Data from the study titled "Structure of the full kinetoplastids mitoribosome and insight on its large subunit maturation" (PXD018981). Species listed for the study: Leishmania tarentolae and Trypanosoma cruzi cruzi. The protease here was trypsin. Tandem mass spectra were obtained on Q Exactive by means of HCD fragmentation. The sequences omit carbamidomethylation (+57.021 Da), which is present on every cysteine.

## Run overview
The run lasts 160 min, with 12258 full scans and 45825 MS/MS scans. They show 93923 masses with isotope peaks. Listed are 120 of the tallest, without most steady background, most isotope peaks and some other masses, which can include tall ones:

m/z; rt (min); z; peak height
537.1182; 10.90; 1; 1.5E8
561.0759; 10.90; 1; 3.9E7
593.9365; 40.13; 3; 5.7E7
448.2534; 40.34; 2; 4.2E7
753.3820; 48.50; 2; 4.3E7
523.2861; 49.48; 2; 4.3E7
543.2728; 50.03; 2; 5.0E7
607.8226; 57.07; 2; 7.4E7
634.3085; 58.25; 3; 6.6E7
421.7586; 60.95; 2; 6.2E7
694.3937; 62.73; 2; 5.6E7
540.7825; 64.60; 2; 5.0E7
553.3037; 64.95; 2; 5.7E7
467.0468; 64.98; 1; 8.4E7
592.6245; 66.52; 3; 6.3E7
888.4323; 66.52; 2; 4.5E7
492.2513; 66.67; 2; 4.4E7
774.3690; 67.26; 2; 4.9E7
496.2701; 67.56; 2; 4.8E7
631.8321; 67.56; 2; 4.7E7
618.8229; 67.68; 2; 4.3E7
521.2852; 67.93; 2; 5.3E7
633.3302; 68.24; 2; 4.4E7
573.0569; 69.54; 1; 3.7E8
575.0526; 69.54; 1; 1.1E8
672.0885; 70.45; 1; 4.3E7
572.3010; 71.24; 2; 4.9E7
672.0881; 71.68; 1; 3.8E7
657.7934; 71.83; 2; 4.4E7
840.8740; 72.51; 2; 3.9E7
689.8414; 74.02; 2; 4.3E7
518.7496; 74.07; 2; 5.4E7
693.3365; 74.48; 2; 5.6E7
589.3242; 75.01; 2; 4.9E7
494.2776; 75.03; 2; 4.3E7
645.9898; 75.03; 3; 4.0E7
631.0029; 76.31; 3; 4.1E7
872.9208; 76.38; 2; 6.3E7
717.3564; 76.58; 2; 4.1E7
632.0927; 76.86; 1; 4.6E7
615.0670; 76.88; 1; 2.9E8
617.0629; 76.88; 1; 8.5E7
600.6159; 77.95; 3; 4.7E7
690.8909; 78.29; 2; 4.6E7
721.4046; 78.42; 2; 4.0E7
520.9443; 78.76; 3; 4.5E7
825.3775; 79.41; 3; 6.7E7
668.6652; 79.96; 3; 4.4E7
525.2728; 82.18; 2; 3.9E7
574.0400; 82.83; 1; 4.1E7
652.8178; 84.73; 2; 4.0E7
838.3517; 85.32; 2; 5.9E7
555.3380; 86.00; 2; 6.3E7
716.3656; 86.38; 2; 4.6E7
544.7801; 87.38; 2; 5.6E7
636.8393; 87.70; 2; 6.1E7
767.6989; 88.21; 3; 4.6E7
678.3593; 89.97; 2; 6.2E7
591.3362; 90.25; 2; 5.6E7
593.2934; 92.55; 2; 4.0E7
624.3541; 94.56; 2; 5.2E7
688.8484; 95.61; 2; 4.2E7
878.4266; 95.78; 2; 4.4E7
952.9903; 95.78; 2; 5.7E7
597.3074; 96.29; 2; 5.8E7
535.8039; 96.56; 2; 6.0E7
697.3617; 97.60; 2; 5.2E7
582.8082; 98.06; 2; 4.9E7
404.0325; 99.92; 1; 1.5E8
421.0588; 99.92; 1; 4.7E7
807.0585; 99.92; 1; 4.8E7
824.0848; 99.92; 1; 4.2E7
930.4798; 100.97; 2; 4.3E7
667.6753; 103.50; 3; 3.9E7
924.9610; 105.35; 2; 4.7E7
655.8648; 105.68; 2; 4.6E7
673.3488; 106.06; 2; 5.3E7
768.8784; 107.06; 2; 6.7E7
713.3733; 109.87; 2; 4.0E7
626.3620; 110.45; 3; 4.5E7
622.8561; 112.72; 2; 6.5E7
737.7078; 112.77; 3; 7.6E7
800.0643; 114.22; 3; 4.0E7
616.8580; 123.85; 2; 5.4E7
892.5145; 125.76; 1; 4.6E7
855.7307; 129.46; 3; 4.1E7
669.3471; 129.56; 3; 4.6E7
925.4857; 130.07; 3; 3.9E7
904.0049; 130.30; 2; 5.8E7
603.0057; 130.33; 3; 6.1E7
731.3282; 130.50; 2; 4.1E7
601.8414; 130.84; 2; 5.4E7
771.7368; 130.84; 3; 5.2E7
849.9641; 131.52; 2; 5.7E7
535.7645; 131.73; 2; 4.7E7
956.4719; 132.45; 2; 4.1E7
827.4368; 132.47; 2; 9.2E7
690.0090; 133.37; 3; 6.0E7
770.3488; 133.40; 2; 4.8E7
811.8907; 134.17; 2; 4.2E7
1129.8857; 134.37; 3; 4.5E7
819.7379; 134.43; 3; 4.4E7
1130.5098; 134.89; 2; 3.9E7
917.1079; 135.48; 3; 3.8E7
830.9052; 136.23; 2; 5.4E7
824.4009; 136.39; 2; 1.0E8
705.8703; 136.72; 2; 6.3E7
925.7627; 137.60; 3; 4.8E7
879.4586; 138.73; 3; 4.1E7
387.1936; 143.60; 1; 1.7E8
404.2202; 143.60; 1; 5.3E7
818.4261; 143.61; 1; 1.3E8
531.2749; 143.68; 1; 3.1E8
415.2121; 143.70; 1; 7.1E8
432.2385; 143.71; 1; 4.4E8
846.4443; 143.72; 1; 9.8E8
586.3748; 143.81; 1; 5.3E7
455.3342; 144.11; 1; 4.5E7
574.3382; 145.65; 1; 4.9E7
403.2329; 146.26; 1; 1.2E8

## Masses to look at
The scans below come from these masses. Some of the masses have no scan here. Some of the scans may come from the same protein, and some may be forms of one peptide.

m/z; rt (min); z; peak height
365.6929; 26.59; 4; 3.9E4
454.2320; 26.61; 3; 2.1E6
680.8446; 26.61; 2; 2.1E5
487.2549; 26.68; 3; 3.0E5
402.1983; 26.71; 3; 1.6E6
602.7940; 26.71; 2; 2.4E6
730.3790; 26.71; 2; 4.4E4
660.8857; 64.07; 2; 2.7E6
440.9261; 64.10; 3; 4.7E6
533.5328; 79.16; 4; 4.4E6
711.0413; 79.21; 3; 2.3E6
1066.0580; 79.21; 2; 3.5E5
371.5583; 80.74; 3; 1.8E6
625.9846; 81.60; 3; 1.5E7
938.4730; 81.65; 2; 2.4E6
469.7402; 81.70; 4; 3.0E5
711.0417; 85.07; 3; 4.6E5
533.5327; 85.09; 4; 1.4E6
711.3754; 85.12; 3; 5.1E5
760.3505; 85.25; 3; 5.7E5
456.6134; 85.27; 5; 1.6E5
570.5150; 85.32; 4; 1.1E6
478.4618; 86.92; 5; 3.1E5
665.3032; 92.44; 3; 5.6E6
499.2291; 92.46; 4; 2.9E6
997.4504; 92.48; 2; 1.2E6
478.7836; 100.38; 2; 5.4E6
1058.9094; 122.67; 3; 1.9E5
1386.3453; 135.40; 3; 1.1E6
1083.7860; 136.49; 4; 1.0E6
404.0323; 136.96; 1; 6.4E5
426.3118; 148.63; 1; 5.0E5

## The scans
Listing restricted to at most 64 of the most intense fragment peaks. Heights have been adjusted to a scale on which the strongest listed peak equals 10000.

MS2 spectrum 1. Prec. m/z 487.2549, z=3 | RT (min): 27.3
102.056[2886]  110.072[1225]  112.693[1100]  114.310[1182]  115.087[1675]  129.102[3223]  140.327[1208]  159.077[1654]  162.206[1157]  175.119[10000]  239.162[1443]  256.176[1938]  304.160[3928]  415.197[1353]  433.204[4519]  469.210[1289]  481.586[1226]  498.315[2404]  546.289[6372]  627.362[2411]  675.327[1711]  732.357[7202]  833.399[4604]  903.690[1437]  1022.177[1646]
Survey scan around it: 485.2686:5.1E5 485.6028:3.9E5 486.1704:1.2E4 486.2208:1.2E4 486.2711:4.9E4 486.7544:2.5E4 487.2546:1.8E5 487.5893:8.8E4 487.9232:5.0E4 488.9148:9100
Peak annotations: Imm-E (102.056), int(TG) (159.077), y_1 (175.119), b_2 (256.176), y_2 (304.160), y_3-H2O (415.197), y_3 (433.204), prec-NH3^3 (481.586), b_4 (498.315), y_4 (546.289), b_5 (627.362), y_5 (675.327), y_6 (732.357), y_7 (833.399)
Ranked matches:
- VRNKETGELEER, probability 0.99

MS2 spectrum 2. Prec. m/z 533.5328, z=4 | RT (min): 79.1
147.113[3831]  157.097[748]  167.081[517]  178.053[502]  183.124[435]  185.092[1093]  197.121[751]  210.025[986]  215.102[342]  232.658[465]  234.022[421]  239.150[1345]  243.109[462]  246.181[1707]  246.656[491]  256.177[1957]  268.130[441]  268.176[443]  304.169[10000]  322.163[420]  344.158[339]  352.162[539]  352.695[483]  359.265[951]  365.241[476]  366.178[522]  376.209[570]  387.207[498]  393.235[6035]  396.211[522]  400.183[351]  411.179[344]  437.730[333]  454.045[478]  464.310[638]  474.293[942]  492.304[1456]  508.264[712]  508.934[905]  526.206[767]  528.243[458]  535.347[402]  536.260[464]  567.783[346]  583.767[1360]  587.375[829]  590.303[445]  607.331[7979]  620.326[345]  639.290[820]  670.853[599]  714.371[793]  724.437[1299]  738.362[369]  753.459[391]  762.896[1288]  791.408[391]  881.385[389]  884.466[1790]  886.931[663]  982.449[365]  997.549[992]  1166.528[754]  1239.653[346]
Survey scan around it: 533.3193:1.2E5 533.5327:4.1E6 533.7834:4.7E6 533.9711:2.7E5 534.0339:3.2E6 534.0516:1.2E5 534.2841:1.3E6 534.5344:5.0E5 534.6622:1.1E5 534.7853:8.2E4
Peak annotations: y_1 (147.113), int(PS-CO) (157.097), int(PS-H2O) (167.081), int(PS) (185.092), b_3^2 (197.121), int(VD) (215.102), b_2-NH3 (239.150), int(NQ) (243.109), y_2 (246.181), b_4^2 (246.656), b_2 (256.177), b_5^2 (304.169), int(TNQ) (344.158), int(HVD) (352.162), b_6^2 (352.695), y_3 (359.265), a_3 (365.241), int(HLD) (366.178), b_3-NH3 (376.209), b_7-H2O^2 (387.207), b_3 (393.235), b_7^2 (396.211), int(PSTN) (400.183), int(LCH) (411.179), b_8-H2O^2 (437.730), a_4 (464.310), y_4 (474.293), b_4 (492.304), int(RHVD) (508.264), y_13^3 (508.934), int(CHLD) (526.206), int(PSTNQ) (528.243), b_10^2 (567.783), y_5 (587.375), b_5-NH3 (590.303), b_5 (607.331), y_10^2 (620.326), y_11^2 (670.853), y_12^2 (714.371), y_6 (724.437), y_13^2 (762.896), b_7 (791.408), y_7 (884.466), b_15^2 (886.931), y_8 (997.549), y_10 (1239.653)
Ranked matches:
- VRHVDPSTNQLCHLDIVK, probability 0.99

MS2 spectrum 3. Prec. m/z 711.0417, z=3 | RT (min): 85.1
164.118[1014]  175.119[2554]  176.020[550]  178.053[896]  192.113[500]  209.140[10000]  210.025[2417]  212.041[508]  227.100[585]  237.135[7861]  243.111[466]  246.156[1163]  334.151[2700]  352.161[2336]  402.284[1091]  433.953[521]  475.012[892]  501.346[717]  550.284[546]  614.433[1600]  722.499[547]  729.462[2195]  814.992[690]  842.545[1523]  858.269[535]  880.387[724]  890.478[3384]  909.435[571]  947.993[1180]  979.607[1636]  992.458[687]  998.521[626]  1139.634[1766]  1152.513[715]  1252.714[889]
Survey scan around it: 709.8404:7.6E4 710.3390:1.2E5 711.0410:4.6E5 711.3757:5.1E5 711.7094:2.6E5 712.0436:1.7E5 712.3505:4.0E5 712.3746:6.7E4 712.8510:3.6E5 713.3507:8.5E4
Peak annotations: y_1 (175.119), a_2 (209.140), b_2 (237.135), b_3-H2O (334.151), b_3 (352.161), y_3 (402.284), y_4 (501.346), y_5 (614.433), y_6 (729.462), y_7 (842.545), y_15^2 (890.478), y_16^2 (947.993), y_8 (979.607), y_9 (1139.634), b_10 (1152.513), y_10 (1252.714)
Ranked matches:
- HVDPSTNQLCHLDIVKVR, probability 0.99

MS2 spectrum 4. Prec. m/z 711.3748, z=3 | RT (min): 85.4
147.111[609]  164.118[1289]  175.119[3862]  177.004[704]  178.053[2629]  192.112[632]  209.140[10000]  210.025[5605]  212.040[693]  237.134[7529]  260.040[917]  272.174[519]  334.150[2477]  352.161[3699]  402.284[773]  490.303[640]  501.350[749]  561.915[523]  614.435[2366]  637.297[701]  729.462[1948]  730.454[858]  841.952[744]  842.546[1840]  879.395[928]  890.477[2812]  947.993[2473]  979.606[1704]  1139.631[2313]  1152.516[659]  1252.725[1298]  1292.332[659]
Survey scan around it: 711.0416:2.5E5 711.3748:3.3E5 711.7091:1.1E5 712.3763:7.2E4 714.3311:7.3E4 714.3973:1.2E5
Peak annotations: y_1 (175.119), a_2 (209.140), b_2 (237.134), b_3-H2O (334.150), b_3 (352.161), y_3 (402.284), y_8^2 (490.303), y_4 (501.350), y_5 (614.435), b_6 (637.297), y_6 (729.462), y_14^2 (841.952), y_7 (842.546), b_8 (879.395), y_15^2 (890.477), y_16^2 (947.993), y_8 (979.606), y_9 (1139.631), b_10 (1152.516), y_10 (1252.725)
Ranked matches:
- HVDPSTNQLCHLDIVKVR via the M+1 peak, probability 0.99

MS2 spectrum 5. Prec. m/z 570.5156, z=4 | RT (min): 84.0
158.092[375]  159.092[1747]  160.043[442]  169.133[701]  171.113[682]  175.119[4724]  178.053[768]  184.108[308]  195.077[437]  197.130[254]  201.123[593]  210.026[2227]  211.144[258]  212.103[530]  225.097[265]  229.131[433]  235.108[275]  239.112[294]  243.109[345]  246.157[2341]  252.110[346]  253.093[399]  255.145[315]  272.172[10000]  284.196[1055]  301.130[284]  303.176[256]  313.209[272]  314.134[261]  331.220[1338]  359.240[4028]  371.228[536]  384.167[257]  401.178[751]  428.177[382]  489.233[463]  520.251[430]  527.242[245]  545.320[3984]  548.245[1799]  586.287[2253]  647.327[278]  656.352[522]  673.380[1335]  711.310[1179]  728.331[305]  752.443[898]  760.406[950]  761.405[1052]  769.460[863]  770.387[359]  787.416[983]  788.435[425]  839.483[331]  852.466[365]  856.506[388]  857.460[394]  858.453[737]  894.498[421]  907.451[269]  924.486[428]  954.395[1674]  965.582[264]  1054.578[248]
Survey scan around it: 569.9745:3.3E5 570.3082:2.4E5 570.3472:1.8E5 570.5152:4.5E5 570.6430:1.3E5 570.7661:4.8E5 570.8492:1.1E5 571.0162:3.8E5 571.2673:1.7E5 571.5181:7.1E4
Peak annotations: y_1-NH3 (158.092), Imm-W (159.092), y_1 (175.119), int(DH-CO) (225.097), y_2-NH3 (229.131), int(HT) (239.112), int(NQ) (243.109), y_2 (246.157), int(HN) (252.110), int(DH) (253.093), int(YH) (301.130), y_3 (359.240), b_3 (401.178), a_4 (520.251), y_4 (545.320), b_4 (548.245), y_9-NH3^2 (586.287), y_5-NH3 (656.352), y_5 (673.380), b_5 (711.310), y_6-NH3 (770.387), y_6 (787.416), y_7-NH3 (907.451), y_7 (924.486), b_7 (954.395)
Ranked matches:
- ERDFYQDHTYHNQWIAR, probability 0.99

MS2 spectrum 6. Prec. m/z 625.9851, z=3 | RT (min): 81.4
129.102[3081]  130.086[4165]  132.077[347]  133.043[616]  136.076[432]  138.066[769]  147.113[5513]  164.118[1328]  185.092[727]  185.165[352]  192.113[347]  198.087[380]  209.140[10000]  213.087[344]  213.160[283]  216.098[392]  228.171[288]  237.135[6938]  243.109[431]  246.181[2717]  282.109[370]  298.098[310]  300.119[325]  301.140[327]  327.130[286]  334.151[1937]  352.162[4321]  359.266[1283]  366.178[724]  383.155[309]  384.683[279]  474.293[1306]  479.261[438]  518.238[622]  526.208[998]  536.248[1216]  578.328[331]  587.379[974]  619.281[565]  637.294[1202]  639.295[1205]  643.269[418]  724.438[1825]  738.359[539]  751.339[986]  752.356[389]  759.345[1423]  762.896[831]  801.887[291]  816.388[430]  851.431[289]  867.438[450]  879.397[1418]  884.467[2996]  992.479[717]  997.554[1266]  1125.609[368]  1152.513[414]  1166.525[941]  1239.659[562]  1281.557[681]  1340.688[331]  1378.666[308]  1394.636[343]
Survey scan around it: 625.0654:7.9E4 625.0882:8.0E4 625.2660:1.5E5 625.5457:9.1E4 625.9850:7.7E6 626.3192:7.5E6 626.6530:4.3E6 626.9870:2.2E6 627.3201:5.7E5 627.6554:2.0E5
Against scan 2, this peptide measures about 255.17 Da lighter. Shared peaks include that scan's y_3, y_4, y_5, y_6, y_7, y_8, y_10 and y_13^2. Shifted by that mass, divided by the ion's charge: that scan's b_4 to 237.135 (b_2 here), b_5 to 352.162 (b_3 here), b_7 to 536.248 (b_5 here), b_15^2 to 759.345 (b_13^2 here).
Peak annotations: y_1-H2O (129.102), y_1-NH3 (130.086), Imm-C(cam) (133.043), y_1 (147.113), int(PS) (185.092), int(IV-CO) (185.165), int(TN-H2O) (198.087), a_2 (209.140), int(DP) (213.087), int(IV) (213.160), int(TN) (216.098), y_2-H2O (228.171), b_2 (237.135), int(NQ) (243.109), y_2 (246.181), int(DPS-H2O) (282.109), int(CH) (298.098), int(DPS) (300.119), b_3-H2O (334.151), b_3 (352.162), y_3 (359.266), int(HLD) (366.178), y_4 (474.293), int(HLDI) (479.261), b_5-H2O (518.238), int(CHLD) (526.208), b_5 (536.248), y_5 (587.379), b_6-H2O (619.281), b_6 (637.294), y_6 (724.438), b_7 (751.339), b_13^2 (759.345), y_13^2 (762.896), y_7-NH3 (867.438), b_8 (879.397), y_7 (884.467), b_9 (992.479), y_8 (997.554), y_9 (1125.609), b_10 (1152.513), y_10 (1239.659)
Ranked matches:
- HVDPSTNQLCHLDIVK, probability 0.99

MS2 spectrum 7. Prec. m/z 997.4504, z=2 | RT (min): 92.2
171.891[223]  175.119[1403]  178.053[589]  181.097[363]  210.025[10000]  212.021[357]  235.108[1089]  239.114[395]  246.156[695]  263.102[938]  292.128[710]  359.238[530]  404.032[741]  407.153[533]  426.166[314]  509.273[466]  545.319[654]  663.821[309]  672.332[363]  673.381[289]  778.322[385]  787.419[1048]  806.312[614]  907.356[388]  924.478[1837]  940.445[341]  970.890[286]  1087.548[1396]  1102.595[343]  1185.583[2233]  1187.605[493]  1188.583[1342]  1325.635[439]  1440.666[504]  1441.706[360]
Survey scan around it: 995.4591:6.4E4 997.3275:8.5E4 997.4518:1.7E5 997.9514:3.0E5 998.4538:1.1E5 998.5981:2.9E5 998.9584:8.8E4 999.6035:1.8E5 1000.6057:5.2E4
Compared with scan 5, the neutral mass is about 285.15 Da lighter. Recurring here: that scan's y_1, y_2, y_3, y_4, y_5, y_6 and y_7. Moved by the same mass: that scan's b_4 to 263.102 (b_2 here), b_5 to 426.166 (b_3 here).
Peak annotations: y_1 (175.119), a_2 (235.108), int(HT) (239.114), y_2 (246.156), b_2 (263.102), int(YQ) (292.128), y_3 (359.238), int(YQD) (407.153), b_3 (426.166), y_4 (545.319), y_5 (673.381), y_6 (787.419), b_6 (806.312), b_7 (907.356), y_7 (924.478), y_8 (1087.548), y_9 (1188.583), y_10 (1325.635), y_11 (1440.666)
Ranked matches:
- DFYQDHTYHNQWIAR, probability 0.99

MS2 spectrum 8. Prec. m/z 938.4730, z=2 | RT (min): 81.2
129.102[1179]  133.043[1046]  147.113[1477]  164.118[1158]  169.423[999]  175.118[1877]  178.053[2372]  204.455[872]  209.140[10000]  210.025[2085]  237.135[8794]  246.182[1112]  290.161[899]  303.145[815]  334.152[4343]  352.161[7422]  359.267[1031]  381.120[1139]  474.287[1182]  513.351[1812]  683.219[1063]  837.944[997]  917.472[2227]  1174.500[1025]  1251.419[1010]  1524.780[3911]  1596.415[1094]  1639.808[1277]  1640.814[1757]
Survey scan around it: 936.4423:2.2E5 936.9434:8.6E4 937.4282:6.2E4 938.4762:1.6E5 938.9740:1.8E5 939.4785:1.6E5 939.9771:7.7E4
Same neutral mass as scan 6, in a different charge state and at about the same time. The peaks in common include that scan's b_2, b_3, y_1, y_2, y_3 and y_4.
Peak annotations: y_1-H2O (129.102), Imm-C(cam) (133.043), y_1 (147.113), a_2 (209.140), b_2 (237.135), y_2 (246.182), b_3-H2O (334.152), b_3 (352.161), y_3 (359.267), y_4 (474.287), y_13 (1524.780), y_14 (1639.808), y_14+i (1640.814)
Ranked matches:
- HVDPSTNQLCHLDIVK, probability 0.90

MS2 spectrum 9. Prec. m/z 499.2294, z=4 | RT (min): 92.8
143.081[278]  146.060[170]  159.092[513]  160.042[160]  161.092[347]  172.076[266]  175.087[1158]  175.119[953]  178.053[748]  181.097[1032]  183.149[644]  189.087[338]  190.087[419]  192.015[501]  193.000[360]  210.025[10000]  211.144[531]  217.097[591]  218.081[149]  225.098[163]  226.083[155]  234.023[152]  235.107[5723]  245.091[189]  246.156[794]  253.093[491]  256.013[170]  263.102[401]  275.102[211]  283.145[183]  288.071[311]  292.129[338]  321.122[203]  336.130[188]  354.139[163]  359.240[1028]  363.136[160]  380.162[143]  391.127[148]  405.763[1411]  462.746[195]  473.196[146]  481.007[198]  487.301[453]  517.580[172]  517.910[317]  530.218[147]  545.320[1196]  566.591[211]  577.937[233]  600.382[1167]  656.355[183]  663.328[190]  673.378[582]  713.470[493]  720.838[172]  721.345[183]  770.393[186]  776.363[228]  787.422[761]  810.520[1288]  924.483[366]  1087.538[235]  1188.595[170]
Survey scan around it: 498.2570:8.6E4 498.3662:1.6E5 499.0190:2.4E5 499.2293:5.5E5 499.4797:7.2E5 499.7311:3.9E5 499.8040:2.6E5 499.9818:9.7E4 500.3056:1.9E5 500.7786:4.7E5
The same neutral mass as scan 7, at another charge. The peaks in common include that scan's y_2, y_3, y_4, y_5, y_6, y_7, y_8 and y_9.
Peak annotations: Imm-W (159.092), y_1 (175.119), a_2 (235.107), b_2-H2O (245.091), y_2 (246.156), b_2 (263.102), int(DHT-H2O) (336.130), int(DHT) (354.139), y_3 (359.240), y_7^2 (462.746), y_4 (545.320), y_13^3 (577.937), y_5-NH3 (656.355), y_10^2 (663.328), y_5 (673.378), y_11^2 (720.838), y_11^2+i (721.345), y_6-NH3 (770.393), y_12-NH3^2 (776.363), y_6 (787.422), y_7 (924.483), y_8 (1087.538), y_9 (1188.595)
Ranked matches:
- DFYQDHTYHNQWIAR, probability 0.99
Looks chimeric with: STPLLQALR (2+, m/z 499.80): b_2 (189.087), y_4 (487.301), y_5 (600.382), y_6 (713.470), y_7 (810.520)

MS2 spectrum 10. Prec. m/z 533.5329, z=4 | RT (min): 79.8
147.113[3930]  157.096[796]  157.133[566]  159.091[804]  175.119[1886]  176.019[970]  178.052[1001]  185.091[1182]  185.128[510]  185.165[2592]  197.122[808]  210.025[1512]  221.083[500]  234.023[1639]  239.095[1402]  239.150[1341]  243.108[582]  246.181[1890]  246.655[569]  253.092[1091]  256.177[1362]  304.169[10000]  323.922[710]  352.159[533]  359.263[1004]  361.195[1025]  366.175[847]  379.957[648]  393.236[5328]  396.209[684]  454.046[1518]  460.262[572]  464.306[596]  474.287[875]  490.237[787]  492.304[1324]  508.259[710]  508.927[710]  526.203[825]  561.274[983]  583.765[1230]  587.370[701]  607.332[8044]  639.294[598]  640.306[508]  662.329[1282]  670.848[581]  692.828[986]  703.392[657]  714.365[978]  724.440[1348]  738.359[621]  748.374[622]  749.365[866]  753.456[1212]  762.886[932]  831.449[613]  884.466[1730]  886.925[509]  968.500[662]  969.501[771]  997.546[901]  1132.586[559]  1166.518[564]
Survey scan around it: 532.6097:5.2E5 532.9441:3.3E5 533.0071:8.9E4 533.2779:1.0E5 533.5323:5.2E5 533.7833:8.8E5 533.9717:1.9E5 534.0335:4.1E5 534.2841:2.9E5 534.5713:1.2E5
Same precursor as scan 2. Recurring here: scan 2's y_5, y_6, y_7, y_8, y_11^2, y_12^2, y_13^2 and y_13^3.
Peak annotations: y_1 (147.113), int(PS-CO) (157.096), int(PS) (185.091), b_3^2 (197.122), b_2-NH3 (239.150), int(NQ) (243.108), y_2 (246.181), b_4^2 (246.655), b_2 (256.177), b_5^2 (304.169), int(HVD) (352.159), y_3 (359.263), int(HLD) (366.175), b_3 (393.236), b_7^2 (396.209), a_4 (464.306), y_4 (474.287), b_4 (492.304), int(RHVD) (508.259), y_13^3 (508.927), int(CHLD) (526.203), y_5 (587.370), b_5 (607.332), b_17^3 (662.329), y_11^2 (670.848), y_12^2 (714.365), y_6 (724.440), y_13^2 (762.886), y_7 (884.466), b_15^2 (886.925), y_8 (997.546)
Ranked matches:
- VRHVDPSTNQLCHLDIVK, probability 0.99

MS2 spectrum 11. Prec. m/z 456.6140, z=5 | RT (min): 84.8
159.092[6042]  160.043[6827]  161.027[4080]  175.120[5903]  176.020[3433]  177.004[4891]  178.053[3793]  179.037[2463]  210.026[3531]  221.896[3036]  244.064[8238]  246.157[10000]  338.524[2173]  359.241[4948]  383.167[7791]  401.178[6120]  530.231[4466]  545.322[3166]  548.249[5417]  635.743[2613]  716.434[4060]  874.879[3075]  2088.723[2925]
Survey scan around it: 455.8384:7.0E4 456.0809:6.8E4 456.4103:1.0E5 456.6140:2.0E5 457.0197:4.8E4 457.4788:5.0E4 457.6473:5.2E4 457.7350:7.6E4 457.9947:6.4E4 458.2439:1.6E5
The same neutral mass as scan 5, in a different charge state. Shared peaks include scan 5's b_3, b_4, y_1, y_2, y_3 and y_4.
Peak annotations: Imm-W (159.092), y_1 (175.120), y_2 (246.157), y_3 (359.241), b_3-H2O (383.167), b_3 (401.178), y_4 (545.322), b_4 (548.249)
Ranked matches:
- ERDFYQDHTYHNQWIAR, probability 0.90

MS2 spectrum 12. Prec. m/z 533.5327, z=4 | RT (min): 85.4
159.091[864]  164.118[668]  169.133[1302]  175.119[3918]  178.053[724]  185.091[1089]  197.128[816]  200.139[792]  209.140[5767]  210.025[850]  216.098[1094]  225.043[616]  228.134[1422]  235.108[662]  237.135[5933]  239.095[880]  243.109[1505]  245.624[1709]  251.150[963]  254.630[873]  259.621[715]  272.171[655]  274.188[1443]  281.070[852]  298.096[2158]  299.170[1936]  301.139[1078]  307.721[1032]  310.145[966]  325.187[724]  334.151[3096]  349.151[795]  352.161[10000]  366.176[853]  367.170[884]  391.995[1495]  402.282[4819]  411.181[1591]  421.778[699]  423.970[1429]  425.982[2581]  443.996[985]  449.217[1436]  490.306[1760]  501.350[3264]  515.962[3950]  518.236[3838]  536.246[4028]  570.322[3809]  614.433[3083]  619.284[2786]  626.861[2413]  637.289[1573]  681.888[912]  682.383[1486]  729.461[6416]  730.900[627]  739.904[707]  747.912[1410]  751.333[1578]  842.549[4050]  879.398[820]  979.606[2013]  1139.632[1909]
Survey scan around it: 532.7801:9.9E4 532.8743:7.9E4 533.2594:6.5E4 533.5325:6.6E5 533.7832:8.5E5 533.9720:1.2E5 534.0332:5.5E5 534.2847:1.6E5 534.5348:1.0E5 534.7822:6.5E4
Same neutral mass as scan 3, in a different charge state and at about the same time. The peaks in common include that scan's y_1, y_3, y_4, y_5, y_6, y_7, y_8 and y_9.
Peak annotations: y_1 (175.119), int(PS) (185.091), a_2 (209.140), int(TN) (216.098), b_2 (237.135), int(NQ) (243.109), int(HL) (251.150), b_5-H2O^2 (259.621), y_2 (274.188), int(CH) (298.096), y_5^2 (307.721), b_6-H2O^2 (310.145), b_3-H2O (334.151), b_3 (352.161), int(HLD) (366.176), b_7-H2O^2 (367.170), y_3 (402.282), int(LCH) (411.181), y_7^2 (421.778), b_4 (449.217), y_8^2 (490.306), y_4 (501.350), b_5-H2O (518.236), b_5 (536.246), y_9^2 (570.322), y_5 (614.433), b_6-H2O (619.284), y_10^2 (626.861), b_6 (637.289), y_11-H2O^2 (681.888), y_11-NH3^2 (682.383), y_6 (729.461), y_12^2 (747.912), b_7 (751.333), y_7 (842.549), b_8 (879.398), y_8 (979.606), y_9 (1139.632)
Ranked matches:
- HVDPSTNQLCHLDIVKVR, probability 0.99

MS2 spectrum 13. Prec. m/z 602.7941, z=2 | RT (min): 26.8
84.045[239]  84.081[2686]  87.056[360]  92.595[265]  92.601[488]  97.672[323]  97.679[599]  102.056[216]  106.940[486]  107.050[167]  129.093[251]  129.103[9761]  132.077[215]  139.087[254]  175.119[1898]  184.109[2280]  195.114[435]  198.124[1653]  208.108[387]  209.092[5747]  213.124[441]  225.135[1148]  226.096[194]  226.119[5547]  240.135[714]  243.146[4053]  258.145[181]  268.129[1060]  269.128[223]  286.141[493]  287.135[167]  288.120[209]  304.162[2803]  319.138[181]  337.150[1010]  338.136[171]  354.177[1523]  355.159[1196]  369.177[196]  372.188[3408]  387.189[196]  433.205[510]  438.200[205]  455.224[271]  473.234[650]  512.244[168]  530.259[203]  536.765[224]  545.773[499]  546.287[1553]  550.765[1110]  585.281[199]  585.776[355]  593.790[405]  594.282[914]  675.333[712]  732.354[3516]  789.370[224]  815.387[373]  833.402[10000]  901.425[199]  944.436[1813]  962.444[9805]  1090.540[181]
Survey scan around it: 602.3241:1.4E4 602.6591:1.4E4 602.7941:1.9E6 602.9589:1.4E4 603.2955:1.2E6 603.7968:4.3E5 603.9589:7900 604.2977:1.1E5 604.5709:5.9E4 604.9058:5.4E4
Compared with scan 1, this peptide measures about 255.17 Da lighter. Shared peaks include that scan's y_1, y_2, y_3, y_4, y_5, y_6 and y_7. Moved by the same mass: that scan's b_4 to 243.146 (b_2 here), b_5 to 372.188 (b_3 here).
Peak annotations: Imm-E-H2O (84.045), Imm-K-NH3 (84.081), a_1 (87.056), Imm-E (102.056), y_1 (175.119), b_2-H2O (225.135), b_2-NH3 (226.119), int(KE-H2O) (240.135), b_2 (243.146), int(KE) (258.145), y_2-NH3 (287.135), int(ETG) (288.120), y_2 (304.162), b_3-H2O (354.177), b_3-NH3 (355.159), b_3 (372.188), y_3 (433.205), b_4-H2O (455.224), b_4 (473.234), b_5-H2O (512.244), b_5 (530.259), y_9-H2O^2 (536.765), y_9^2 (545.773), y_4 (546.287), prec-H2O^2 (593.790), prec-NH3^2 (594.282), y_5 (675.333), y_6 (732.354), y_7-H2O (815.387), y_7 (833.402), b_8 (901.425), y_8-H2O (944.436), y_8 (962.444), y_9 (1090.540)
Ranked matches:
- NKETGELEER, probability 0.99

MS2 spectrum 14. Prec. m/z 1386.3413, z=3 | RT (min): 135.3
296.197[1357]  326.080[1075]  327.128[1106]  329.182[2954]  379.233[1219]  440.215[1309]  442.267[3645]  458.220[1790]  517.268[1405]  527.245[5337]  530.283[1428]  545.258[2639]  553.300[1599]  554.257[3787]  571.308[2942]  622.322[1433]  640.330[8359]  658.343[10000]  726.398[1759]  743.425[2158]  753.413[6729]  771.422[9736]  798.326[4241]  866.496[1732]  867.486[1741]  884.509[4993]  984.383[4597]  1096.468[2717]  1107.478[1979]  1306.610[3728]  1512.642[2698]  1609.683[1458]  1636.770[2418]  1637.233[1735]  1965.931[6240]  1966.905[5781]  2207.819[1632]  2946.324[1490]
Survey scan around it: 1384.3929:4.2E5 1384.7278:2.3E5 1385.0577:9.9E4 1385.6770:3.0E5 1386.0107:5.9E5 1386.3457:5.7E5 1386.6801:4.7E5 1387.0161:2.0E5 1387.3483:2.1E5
Peak annotations: b_3-H2O (296.197), int(SGAL) (329.182), int(PIPA) (379.233), b_5 (530.283), y_4 (554.257), b_7-H2O (640.330), b_7 (658.343), a_8 (743.425), b_8-H2O (753.413), b_8 (771.422), y_6 (798.326), b_9-H2O (866.496), b_9 (884.509), y_8 (984.383), y_13 (1512.642), y_27-H2O (2946.324)
Ranked matches:
- ISLESGALLPIPAPEETVEAGDPLKDTAIQDADEDTYDR via the M+2 peak, probability 0.50
- ISLESGALLPIPAPEETVEAGDPLKDTAIQ(deam)DADEDTYDR via the M+1 peak, probability 0.10
- another sequence or form, probability 0.40
The extra dalton could be deamidation or an isotope peak.

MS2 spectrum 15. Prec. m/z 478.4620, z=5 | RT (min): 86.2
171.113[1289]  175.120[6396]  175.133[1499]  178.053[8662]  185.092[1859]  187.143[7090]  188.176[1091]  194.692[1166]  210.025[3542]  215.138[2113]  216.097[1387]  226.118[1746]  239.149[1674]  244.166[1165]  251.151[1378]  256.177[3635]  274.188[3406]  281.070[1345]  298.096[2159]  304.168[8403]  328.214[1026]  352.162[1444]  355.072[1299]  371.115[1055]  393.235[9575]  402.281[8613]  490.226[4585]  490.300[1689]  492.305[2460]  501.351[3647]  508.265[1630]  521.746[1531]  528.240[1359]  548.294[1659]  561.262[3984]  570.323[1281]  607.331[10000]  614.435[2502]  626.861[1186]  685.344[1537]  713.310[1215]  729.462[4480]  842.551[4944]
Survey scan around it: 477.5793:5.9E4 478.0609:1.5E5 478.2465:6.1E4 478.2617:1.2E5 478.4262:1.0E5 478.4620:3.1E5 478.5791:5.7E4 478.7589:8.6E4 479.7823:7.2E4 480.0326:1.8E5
Peak annotations: y_1 (175.120), int(PS) (185.092), int(TN) (216.097), b_2-NH3 (239.149), int(HL) (251.151), b_2 (256.177), y_2 (274.188), int(CH) (298.096), b_5^2 (304.168), int(HVD) (352.162), b_3 (393.235), y_3 (402.281), y_8^2 (490.300), b_4 (492.305), y_4 (501.351), int(RHVD) (508.265), int(PSTNQ) (528.240), y_9^2 (570.323), b_5 (607.331), y_5 (614.435), y_10^2 (626.861), y_6 (729.462), y_7 (842.551)
Ranked matches:
- VRHVDPSTNQLCHLDIVKVR via the M+2 peak, probability 0.95

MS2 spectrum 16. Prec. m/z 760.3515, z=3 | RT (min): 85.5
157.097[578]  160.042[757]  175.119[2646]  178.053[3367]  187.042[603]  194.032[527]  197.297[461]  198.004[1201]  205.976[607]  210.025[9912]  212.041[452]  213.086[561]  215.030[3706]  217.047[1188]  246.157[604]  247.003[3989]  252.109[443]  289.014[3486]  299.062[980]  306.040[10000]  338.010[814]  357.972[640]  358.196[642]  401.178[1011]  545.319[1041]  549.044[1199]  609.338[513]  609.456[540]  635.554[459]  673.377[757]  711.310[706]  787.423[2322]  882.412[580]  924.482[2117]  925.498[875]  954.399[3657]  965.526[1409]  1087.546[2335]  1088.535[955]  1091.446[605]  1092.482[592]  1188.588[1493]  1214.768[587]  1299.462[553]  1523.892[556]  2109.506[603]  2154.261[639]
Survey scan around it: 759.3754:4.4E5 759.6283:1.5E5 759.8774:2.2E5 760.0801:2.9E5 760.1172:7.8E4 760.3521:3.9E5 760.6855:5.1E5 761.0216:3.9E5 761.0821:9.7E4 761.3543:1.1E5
The same neutral mass as scan 5, in a different charge state. Shared peaks include that scan's b_5, b_7, y_1, y_2, y_4, y_5, y_6 and y_7.
Peak annotations: y_1 (175.119), y_2 (246.157), b_3 (401.178), y_4 (545.319), y_5 (673.377), b_5 (711.310), y_6 (787.423), y_7 (924.482), b_7 (954.399), y_8 (1087.546), b_8 (1091.446), y_9 (1188.588)
Ranked matches:
- ERDFYQDHTYHNQWIAR, probability 0.99

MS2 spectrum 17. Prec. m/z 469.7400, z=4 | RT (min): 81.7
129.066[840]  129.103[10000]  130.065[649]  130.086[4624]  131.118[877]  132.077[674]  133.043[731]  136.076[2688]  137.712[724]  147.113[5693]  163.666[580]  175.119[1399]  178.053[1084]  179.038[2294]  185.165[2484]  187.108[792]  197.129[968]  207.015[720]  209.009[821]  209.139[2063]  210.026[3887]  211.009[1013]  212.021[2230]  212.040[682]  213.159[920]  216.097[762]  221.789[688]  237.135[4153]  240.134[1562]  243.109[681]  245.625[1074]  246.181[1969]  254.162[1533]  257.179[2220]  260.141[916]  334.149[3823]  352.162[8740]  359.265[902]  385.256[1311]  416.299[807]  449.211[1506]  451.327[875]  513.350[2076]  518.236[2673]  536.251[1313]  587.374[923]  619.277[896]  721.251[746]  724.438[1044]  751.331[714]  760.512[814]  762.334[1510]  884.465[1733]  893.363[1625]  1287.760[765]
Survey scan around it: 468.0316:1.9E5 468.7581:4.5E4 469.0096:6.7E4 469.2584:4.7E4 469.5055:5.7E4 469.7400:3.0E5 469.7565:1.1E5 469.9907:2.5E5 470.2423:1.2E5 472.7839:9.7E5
Same neutral mass as scan 8, in a different charge state and at about the same time. Shared peaks include that scan's b_2, b_3, y_1, y_2 and y_3.
Peak annotations: y_1-H2O (129.103), y_1-NH3 (130.086), Imm-C(cam) (133.043), y_1 (147.113), int(IV-CO) (185.165), a_2 (209.139), int(IV) (213.159), int(TN) (216.097), b_2 (237.135), int(NQ) (243.109), y_2 (246.181), b_3-H2O (334.149), b_3 (352.162), y_3 (359.265), b_4 (449.211), b_5-H2O (518.236), b_5 (536.251), y_5 (587.374), b_6-H2O (619.277), y_6 (724.438), b_7 (751.331), y_7 (884.465)
Ranked matches:
- HVDPSTNQLCHLDIVK, probability 0.99

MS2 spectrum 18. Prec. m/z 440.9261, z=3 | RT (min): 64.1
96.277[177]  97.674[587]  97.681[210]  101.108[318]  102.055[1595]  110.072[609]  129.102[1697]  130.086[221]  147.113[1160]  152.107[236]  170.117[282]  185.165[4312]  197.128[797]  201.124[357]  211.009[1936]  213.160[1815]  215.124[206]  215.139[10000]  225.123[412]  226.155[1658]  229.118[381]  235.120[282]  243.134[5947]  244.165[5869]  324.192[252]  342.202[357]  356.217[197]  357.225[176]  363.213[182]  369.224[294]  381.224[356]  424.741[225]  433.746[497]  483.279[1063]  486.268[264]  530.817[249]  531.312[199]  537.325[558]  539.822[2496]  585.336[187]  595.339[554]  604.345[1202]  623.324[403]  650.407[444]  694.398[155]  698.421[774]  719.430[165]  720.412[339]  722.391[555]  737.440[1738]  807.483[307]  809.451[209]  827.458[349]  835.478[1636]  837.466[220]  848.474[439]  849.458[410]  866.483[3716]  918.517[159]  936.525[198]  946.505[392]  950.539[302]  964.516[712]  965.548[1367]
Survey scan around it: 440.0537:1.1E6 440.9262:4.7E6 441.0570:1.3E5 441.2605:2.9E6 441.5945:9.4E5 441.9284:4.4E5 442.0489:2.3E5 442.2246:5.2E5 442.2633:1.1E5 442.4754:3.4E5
Peak annotations: Imm-K (101.108), Imm-E (102.055), Imm-H (110.072), y_1-H2O (129.102), y_1-NH3 (130.086), y_1 (147.113), int(LV-CO) (185.165), int(SI) (201.124), int(LV) (213.160), a_2 (215.139), b_2-H2O (225.123), y_2-H2O (226.155), int(VE) (229.118), int(HP) (235.120), b_2 (243.134), y_2 (244.165), int(ELV-H2O) (324.192), int(ELV) (342.202), b_3 (356.217), int(SIR) (357.225), y_3-H2O (363.213), y_6^2 (369.224), y_3 (381.224), y_7-H2O^2 (424.741), y_7^2 (433.746), y_8^2 (483.279), int(ESIR) (486.268), y_9-H2O^2 (530.817), y_9-NH3^2 (531.312), y_4 (537.325), y_9^2 (539.822), y_10-H2O^2 (595.339), y_10^2 (604.345), y_5 (650.407), y_6-H2O (719.430), y_6-NH3 (720.412), y_6 (737.440), y_7-H2O (848.474), y_7-NH3 (849.458), y_7 (866.483), y_8 (965.548)
Ranked matches:
- LELVESIRHPK, probability 0.99

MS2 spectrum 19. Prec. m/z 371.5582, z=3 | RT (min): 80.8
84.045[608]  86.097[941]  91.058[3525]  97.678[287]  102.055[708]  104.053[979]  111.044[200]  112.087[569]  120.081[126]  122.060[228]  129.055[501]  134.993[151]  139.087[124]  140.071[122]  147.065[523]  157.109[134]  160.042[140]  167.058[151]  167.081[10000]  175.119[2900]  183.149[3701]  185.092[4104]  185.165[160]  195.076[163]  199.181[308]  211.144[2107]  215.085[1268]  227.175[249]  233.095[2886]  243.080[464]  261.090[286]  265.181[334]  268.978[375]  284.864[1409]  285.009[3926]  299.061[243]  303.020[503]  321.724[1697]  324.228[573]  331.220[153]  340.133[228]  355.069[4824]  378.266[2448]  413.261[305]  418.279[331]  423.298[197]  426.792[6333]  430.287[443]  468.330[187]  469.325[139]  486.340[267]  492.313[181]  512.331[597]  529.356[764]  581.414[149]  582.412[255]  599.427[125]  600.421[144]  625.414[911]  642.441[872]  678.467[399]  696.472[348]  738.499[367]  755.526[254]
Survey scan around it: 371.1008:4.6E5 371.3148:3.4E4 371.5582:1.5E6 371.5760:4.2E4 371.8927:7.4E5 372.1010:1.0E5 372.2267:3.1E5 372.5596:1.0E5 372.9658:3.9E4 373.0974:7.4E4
Peak annotations: Imm-E-H2O (84.045), Imm-L/I (86.097), a_1 (102.055), Imm-M (104.053), Imm-R-NH3 (112.087), y_1-H2O (157.109), y_1 (175.119), a_2 (233.095), b_2-H2O (243.080), b_2 (261.090), y_4^2 (265.181), y_7^3 (284.864), y_5^2 (321.724), int(PLL) (324.228), y_2 (331.220), b_3-H2O (340.133), y_6^2 (378.266), y_3-NH3 (413.261), y_7-NH3^2 (418.279), int(PLLV) (423.298), y_7^2 (426.792), y_3 (430.287), int(LVVR) (468.330), y_8^2 (492.313), y_4-NH3 (512.331), y_4 (529.356), y_5-NH3 (625.414), y_5 (642.441), int(PLLVVR) (678.467), y_6-NH3 (738.499), y_6 (755.526)
Ranked matches:
- EMPLLVVRR, probability 0.99

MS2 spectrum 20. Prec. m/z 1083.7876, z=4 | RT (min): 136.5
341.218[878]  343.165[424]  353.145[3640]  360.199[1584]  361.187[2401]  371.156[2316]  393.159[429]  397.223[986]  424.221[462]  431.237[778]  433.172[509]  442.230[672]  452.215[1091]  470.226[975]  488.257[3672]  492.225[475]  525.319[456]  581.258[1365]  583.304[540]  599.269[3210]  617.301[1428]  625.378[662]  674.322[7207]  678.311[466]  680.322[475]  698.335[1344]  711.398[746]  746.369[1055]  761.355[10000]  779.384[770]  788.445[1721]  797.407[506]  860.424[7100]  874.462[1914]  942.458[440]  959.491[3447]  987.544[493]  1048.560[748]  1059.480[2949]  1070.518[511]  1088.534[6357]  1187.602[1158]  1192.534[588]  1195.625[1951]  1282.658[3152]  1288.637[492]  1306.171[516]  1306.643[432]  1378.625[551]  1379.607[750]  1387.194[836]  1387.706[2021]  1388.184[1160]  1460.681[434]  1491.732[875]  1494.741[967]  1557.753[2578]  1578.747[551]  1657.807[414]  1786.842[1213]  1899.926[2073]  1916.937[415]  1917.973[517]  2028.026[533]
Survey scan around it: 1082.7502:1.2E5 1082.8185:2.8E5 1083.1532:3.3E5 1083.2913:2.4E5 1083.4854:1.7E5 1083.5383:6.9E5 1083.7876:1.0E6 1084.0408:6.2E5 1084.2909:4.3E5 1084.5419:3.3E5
Peak annotations: b_3 (341.218), y_3 (360.199), int(PGDT) (371.156), int(PWI) (397.223), y_4 (431.237), int(YPGD) (433.172), int(PGDTV) (470.226), y_5 (488.257), int(IKPW) (525.319), int(PWIW) (583.304), int(PGDTVE) (599.269), y_6 (617.301), b_6 (625.378), y_7 (674.322), int(PWIWY) (746.369), y_8 (761.355), y_16^2 (779.384), b_7 (788.445), y_9 (860.424), y_10-NH3 (942.458), y_10 (959.491), b_9 (1048.560), y_11-H2O (1070.518), y_11 (1088.534), y_12 (1187.602), b_10 (1195.625), b_11 (1282.658), b_22^2 (1387.194), b_22^2+i (1387.706), b_13 (1494.741), y_16 (1557.753), b_14 (1657.807), b_15 (1786.842), b_16 (1899.926), b_17 (2028.026)
Ranked matches:
- VQIAGRYPYFSPDYEIKPWIWYPGDTVEVVSGEGAGQR via the M+2 peak, probability 0.99

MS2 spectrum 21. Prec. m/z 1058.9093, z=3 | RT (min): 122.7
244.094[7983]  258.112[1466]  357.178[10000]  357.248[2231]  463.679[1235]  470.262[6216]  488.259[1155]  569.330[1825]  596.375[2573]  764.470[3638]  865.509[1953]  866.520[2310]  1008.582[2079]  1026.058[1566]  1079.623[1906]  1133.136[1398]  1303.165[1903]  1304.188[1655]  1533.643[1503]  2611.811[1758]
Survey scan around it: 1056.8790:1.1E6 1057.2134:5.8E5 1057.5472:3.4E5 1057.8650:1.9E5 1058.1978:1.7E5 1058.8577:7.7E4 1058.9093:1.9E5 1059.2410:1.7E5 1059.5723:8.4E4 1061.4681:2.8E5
Peak annotations: b_2 (244.094), b_3 (357.178), b_4 (470.262), b_5 (569.330), y_18^2 (1026.058)
Ranked matches:
- NEILVQNVNVQDVVIPASETRPEQVVQR via the M+1 peak, probability 0.55
- another sequence or form, probability 0.45

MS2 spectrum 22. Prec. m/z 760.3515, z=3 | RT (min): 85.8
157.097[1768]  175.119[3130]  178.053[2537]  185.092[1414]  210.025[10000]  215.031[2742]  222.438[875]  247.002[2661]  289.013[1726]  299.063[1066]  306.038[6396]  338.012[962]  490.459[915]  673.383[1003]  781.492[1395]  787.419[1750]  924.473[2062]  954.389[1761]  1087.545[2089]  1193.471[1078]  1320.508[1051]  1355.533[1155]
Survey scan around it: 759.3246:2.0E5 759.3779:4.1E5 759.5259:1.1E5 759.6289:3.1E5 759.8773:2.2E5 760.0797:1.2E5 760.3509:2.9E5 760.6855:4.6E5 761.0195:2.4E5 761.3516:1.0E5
Same precursor as scan 16 and at about the same time. The peaks in common include scan 16's b_7, y_1, y_5, y_6, y_7 and y_8.
Peak annotations: y_1 (175.119), y_5 (673.383), y_6 (787.419), y_7 (924.473), b_7 (954.389), y_8 (1087.545)
Ranked matches:
- ERDFYQDHTYHNQWIAR, probability 0.90

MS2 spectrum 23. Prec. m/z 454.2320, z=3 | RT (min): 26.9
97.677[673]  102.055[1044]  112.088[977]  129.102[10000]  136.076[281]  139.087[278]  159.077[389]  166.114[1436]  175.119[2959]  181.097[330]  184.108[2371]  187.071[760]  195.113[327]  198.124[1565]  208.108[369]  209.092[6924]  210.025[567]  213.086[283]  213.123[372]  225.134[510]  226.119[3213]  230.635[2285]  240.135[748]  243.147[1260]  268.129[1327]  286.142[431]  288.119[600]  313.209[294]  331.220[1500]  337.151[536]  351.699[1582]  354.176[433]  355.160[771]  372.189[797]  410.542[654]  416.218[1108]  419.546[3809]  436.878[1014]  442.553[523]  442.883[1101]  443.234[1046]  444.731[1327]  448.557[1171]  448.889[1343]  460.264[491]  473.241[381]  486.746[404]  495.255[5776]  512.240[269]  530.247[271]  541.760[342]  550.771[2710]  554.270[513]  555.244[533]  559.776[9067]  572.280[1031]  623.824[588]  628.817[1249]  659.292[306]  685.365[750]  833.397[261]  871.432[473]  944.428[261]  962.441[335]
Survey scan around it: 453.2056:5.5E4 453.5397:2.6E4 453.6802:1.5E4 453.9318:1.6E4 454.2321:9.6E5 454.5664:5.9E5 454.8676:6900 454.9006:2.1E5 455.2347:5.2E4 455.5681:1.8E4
Compared with scan 13, this peptide measures about 156.10 Da heavier. Shared peaks include scan 13's b_2, b_3 and y_1. Shifted by that mass, divided by the ion's charge: scan 13's y_2 to 460.264 (y_3 here), y_9^2 to 623.824 (y_10^2 here).
Peak annotations: Imm-E (102.055), Imm-R-NH3 (112.088), int(TG) (159.077), y_2^2 (166.114), y_1 (175.119), int(GE) (187.071), b_2-H2O (225.134), b_2-NH3 (226.119), y_3^2 (230.635), b_2 (243.147), int(ETG) (288.119), y_2-H2O (313.209), y_2 (331.220), y_5^2 (351.699), b_3-H2O (354.176), b_3-NH3 (355.160), b_3 (372.189), y_6^2 (416.218), y_3-NH3 (443.234), y_7^2 (444.731), prec-NH3^3 (448.557), prec-NH3^3+i (448.889), y_3 (460.264), y_8-NH3^2 (486.746), y_8^2 (495.255), y_9-H2O^2 (550.771), y_9^2 (559.776), y_4-NH3 (572.280), y_10^2 (623.824), y_5-NH3 (685.365), y_7-NH3 (871.432)
Ranked matches:
- NKETGELEERR, probability 0.99

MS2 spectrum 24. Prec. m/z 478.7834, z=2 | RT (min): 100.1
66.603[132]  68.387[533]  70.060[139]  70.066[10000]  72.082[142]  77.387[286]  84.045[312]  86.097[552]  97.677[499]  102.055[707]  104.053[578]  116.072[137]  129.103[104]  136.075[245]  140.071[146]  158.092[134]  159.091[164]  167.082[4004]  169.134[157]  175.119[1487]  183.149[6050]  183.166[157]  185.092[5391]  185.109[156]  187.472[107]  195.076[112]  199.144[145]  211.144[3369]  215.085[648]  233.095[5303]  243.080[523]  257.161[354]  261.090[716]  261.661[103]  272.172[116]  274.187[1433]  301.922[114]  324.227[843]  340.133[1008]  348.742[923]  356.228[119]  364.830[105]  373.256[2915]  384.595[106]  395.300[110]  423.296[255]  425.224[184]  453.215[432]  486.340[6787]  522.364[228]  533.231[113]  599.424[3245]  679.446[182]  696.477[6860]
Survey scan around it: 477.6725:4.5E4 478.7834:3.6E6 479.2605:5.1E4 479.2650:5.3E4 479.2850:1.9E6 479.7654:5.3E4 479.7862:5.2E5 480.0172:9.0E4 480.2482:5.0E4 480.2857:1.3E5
Compared with scan 19, this peptide measures about 156.10 Da lighter. Shared peaks include scan 19's b_2 and y_1. Shifted by that mass, divided by the ion's charge: that scan's y_3 to 274.187 (y_2 here), y_4 to 373.256 (y_3 here), y_5 to 486.340 (y_4 here), y_6 to 599.424 (y_5 here), y_7^2 to 348.742 (y_6^2 here).
Peak annotations: Imm-P (70.066), Imm-V (72.082), Imm-E-H2O (84.045), Imm-L/I (86.097), a_1 (102.055), Imm-M (104.053), y_1-NH3 (158.092), y_1 (175.119), int(PL-CO) (183.149), int(VV) (199.144), int(PL) (211.144), a_2 (233.095), b_2-H2O (243.080), y_2-NH3 (257.161), b_2 (261.090), y_2 (274.187), int(PLL) (324.227), b_3-H2O (340.133), y_6^2 (348.742), y_3-NH3 (356.228), y_3 (373.256), int(PLLV) (423.296), b_4-H2O (453.215), y_4 (486.340), int(PLLVV) (522.364), y_5 (599.424), y_6-NH3 (679.446), y_6 (696.477)
Ranked matches:
- EMPLLVVR, probability 0.99

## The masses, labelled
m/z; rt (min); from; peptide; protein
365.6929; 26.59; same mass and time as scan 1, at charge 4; VRNKETGELEER; KOW domain-containing protein (A0A640KIY1)
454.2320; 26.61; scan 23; NKETGELEERR; KOW domain-containing protein (A0A640KIY1)
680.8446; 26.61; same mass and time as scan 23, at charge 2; NKETGELEERR; KOW domain-containing protein (A0A640KIY1)
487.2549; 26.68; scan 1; VRNKETGELEER; KOW domain-containing protein (A0A640KIY1)
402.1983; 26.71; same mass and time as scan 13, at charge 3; NKETGELEER; KOW domain-containing protein (A0A640KIY1)
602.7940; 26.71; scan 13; NKETGELEER; KOW domain-containing protein (A0A640KIY1)
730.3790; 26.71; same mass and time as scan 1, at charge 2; VRNKETGELEER; KOW domain-containing protein (A0A640KIY1)
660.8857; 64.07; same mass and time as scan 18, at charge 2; LELVESIRHPK; KOW domain-containing protein (A0A640KIY1)
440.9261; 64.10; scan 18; LELVESIRHPK; KOW domain-containing protein (A0A640KIY1)
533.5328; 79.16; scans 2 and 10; VRHVDPSTNQLCHLDIVK; KOW domain-containing protein (A0A640KIY1)
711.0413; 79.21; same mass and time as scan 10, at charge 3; VRHVDPSTNQLCHLDIVK; KOW domain-containing protein (A0A640KIY1)
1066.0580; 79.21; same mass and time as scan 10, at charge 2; VRHVDPSTNQLCHLDIVK; KOW domain-containing protein (A0A640KIY1)
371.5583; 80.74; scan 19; EMPLLVVRR; KOW domain-containing protein (A0A640KIY1)
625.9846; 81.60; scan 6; HVDPSTNQLCHLDIVK; KOW domain-containing protein (A0A640KIY1)
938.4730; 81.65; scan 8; HVDPSTNQLCHLDIVK; KOW domain-containing protein (A0A640KIY1)
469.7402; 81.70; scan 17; HVDPSTNQLCHLDIVK; KOW domain-containing protein (A0A640KIY1)
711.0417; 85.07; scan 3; HVDPSTNQLCHLDIVKVR; KOW domain-containing protein (A0A640KIY1)
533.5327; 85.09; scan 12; HVDPSTNQLCHLDIVKVR; KOW domain-containing protein (A0A640KIY1)
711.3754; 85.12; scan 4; HVDPSTNQLCHLDIVKVR via the M+1 peak; KOW domain-containing protein (A0A640KIY1)
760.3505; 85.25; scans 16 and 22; ERDFYQDHTYHNQWIAR; KOW domain-containing protein (A0A640KIY1)
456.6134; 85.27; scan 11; ERDFYQDHTYHNQWIAR; KOW domain-containing protein (A0A640KIY1)
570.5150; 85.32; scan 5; ERDFYQDHTYHNQWIAR; KOW domain-containing protein (A0A640KIY1)
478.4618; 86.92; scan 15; VRHVDPSTNQLCHLDIVKVR via the M+2 peak; KOW domain-containing protein (A0A640KIY1)
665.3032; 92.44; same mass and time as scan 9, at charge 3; DFYQDHTYHNQWIAR; KOW domain-containing protein (A0A640KIY1)
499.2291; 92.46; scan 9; DFYQDHTYHNQWIAR; KOW domain-containing protein (A0A640KIY1)
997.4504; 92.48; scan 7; DFYQDHTYHNQWIAR; KOW domain-containing protein (A0A640KIY1)
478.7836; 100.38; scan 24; EMPLLVVR; KOW domain-containing protein (A0A640KIY1)
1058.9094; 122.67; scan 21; NEILVQNVNVQDVVIPASETRPEQVVQR via the M+1 peak (uncertain); KOW domain-containing protein (A0A640KIY1), if the peptide is right
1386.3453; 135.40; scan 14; ISLESGALLPIPAPEETVEAGDPLKDTAIQDADEDTYDR via the M+2 peak (uncertain); KOW domain-containing protein (A0A640KIY1), if the peptide is right
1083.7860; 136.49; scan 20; VQIAGRYPYFSPDYEIKPWIWYPGDTVEVVSGEGAGQR via the M+2 peak; KOW domain-containing protein (A0A640KIY1)
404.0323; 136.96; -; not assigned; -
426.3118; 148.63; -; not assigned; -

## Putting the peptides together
- Scans 1, 2, 3, 4, 5, 6, 7, 8, 9, 10, 11, 12, 13, 15, 16, 17, 18, 19, 20, 22, 23 and 24: 13 peptides of KOW domain-containing protein (LtaPh_2517100, A0A640KIY1). These scans cover residues 56-83, 91-128, 175-205 and 247-255 of its 293 residues. Scans 14 and 21 may belong here too.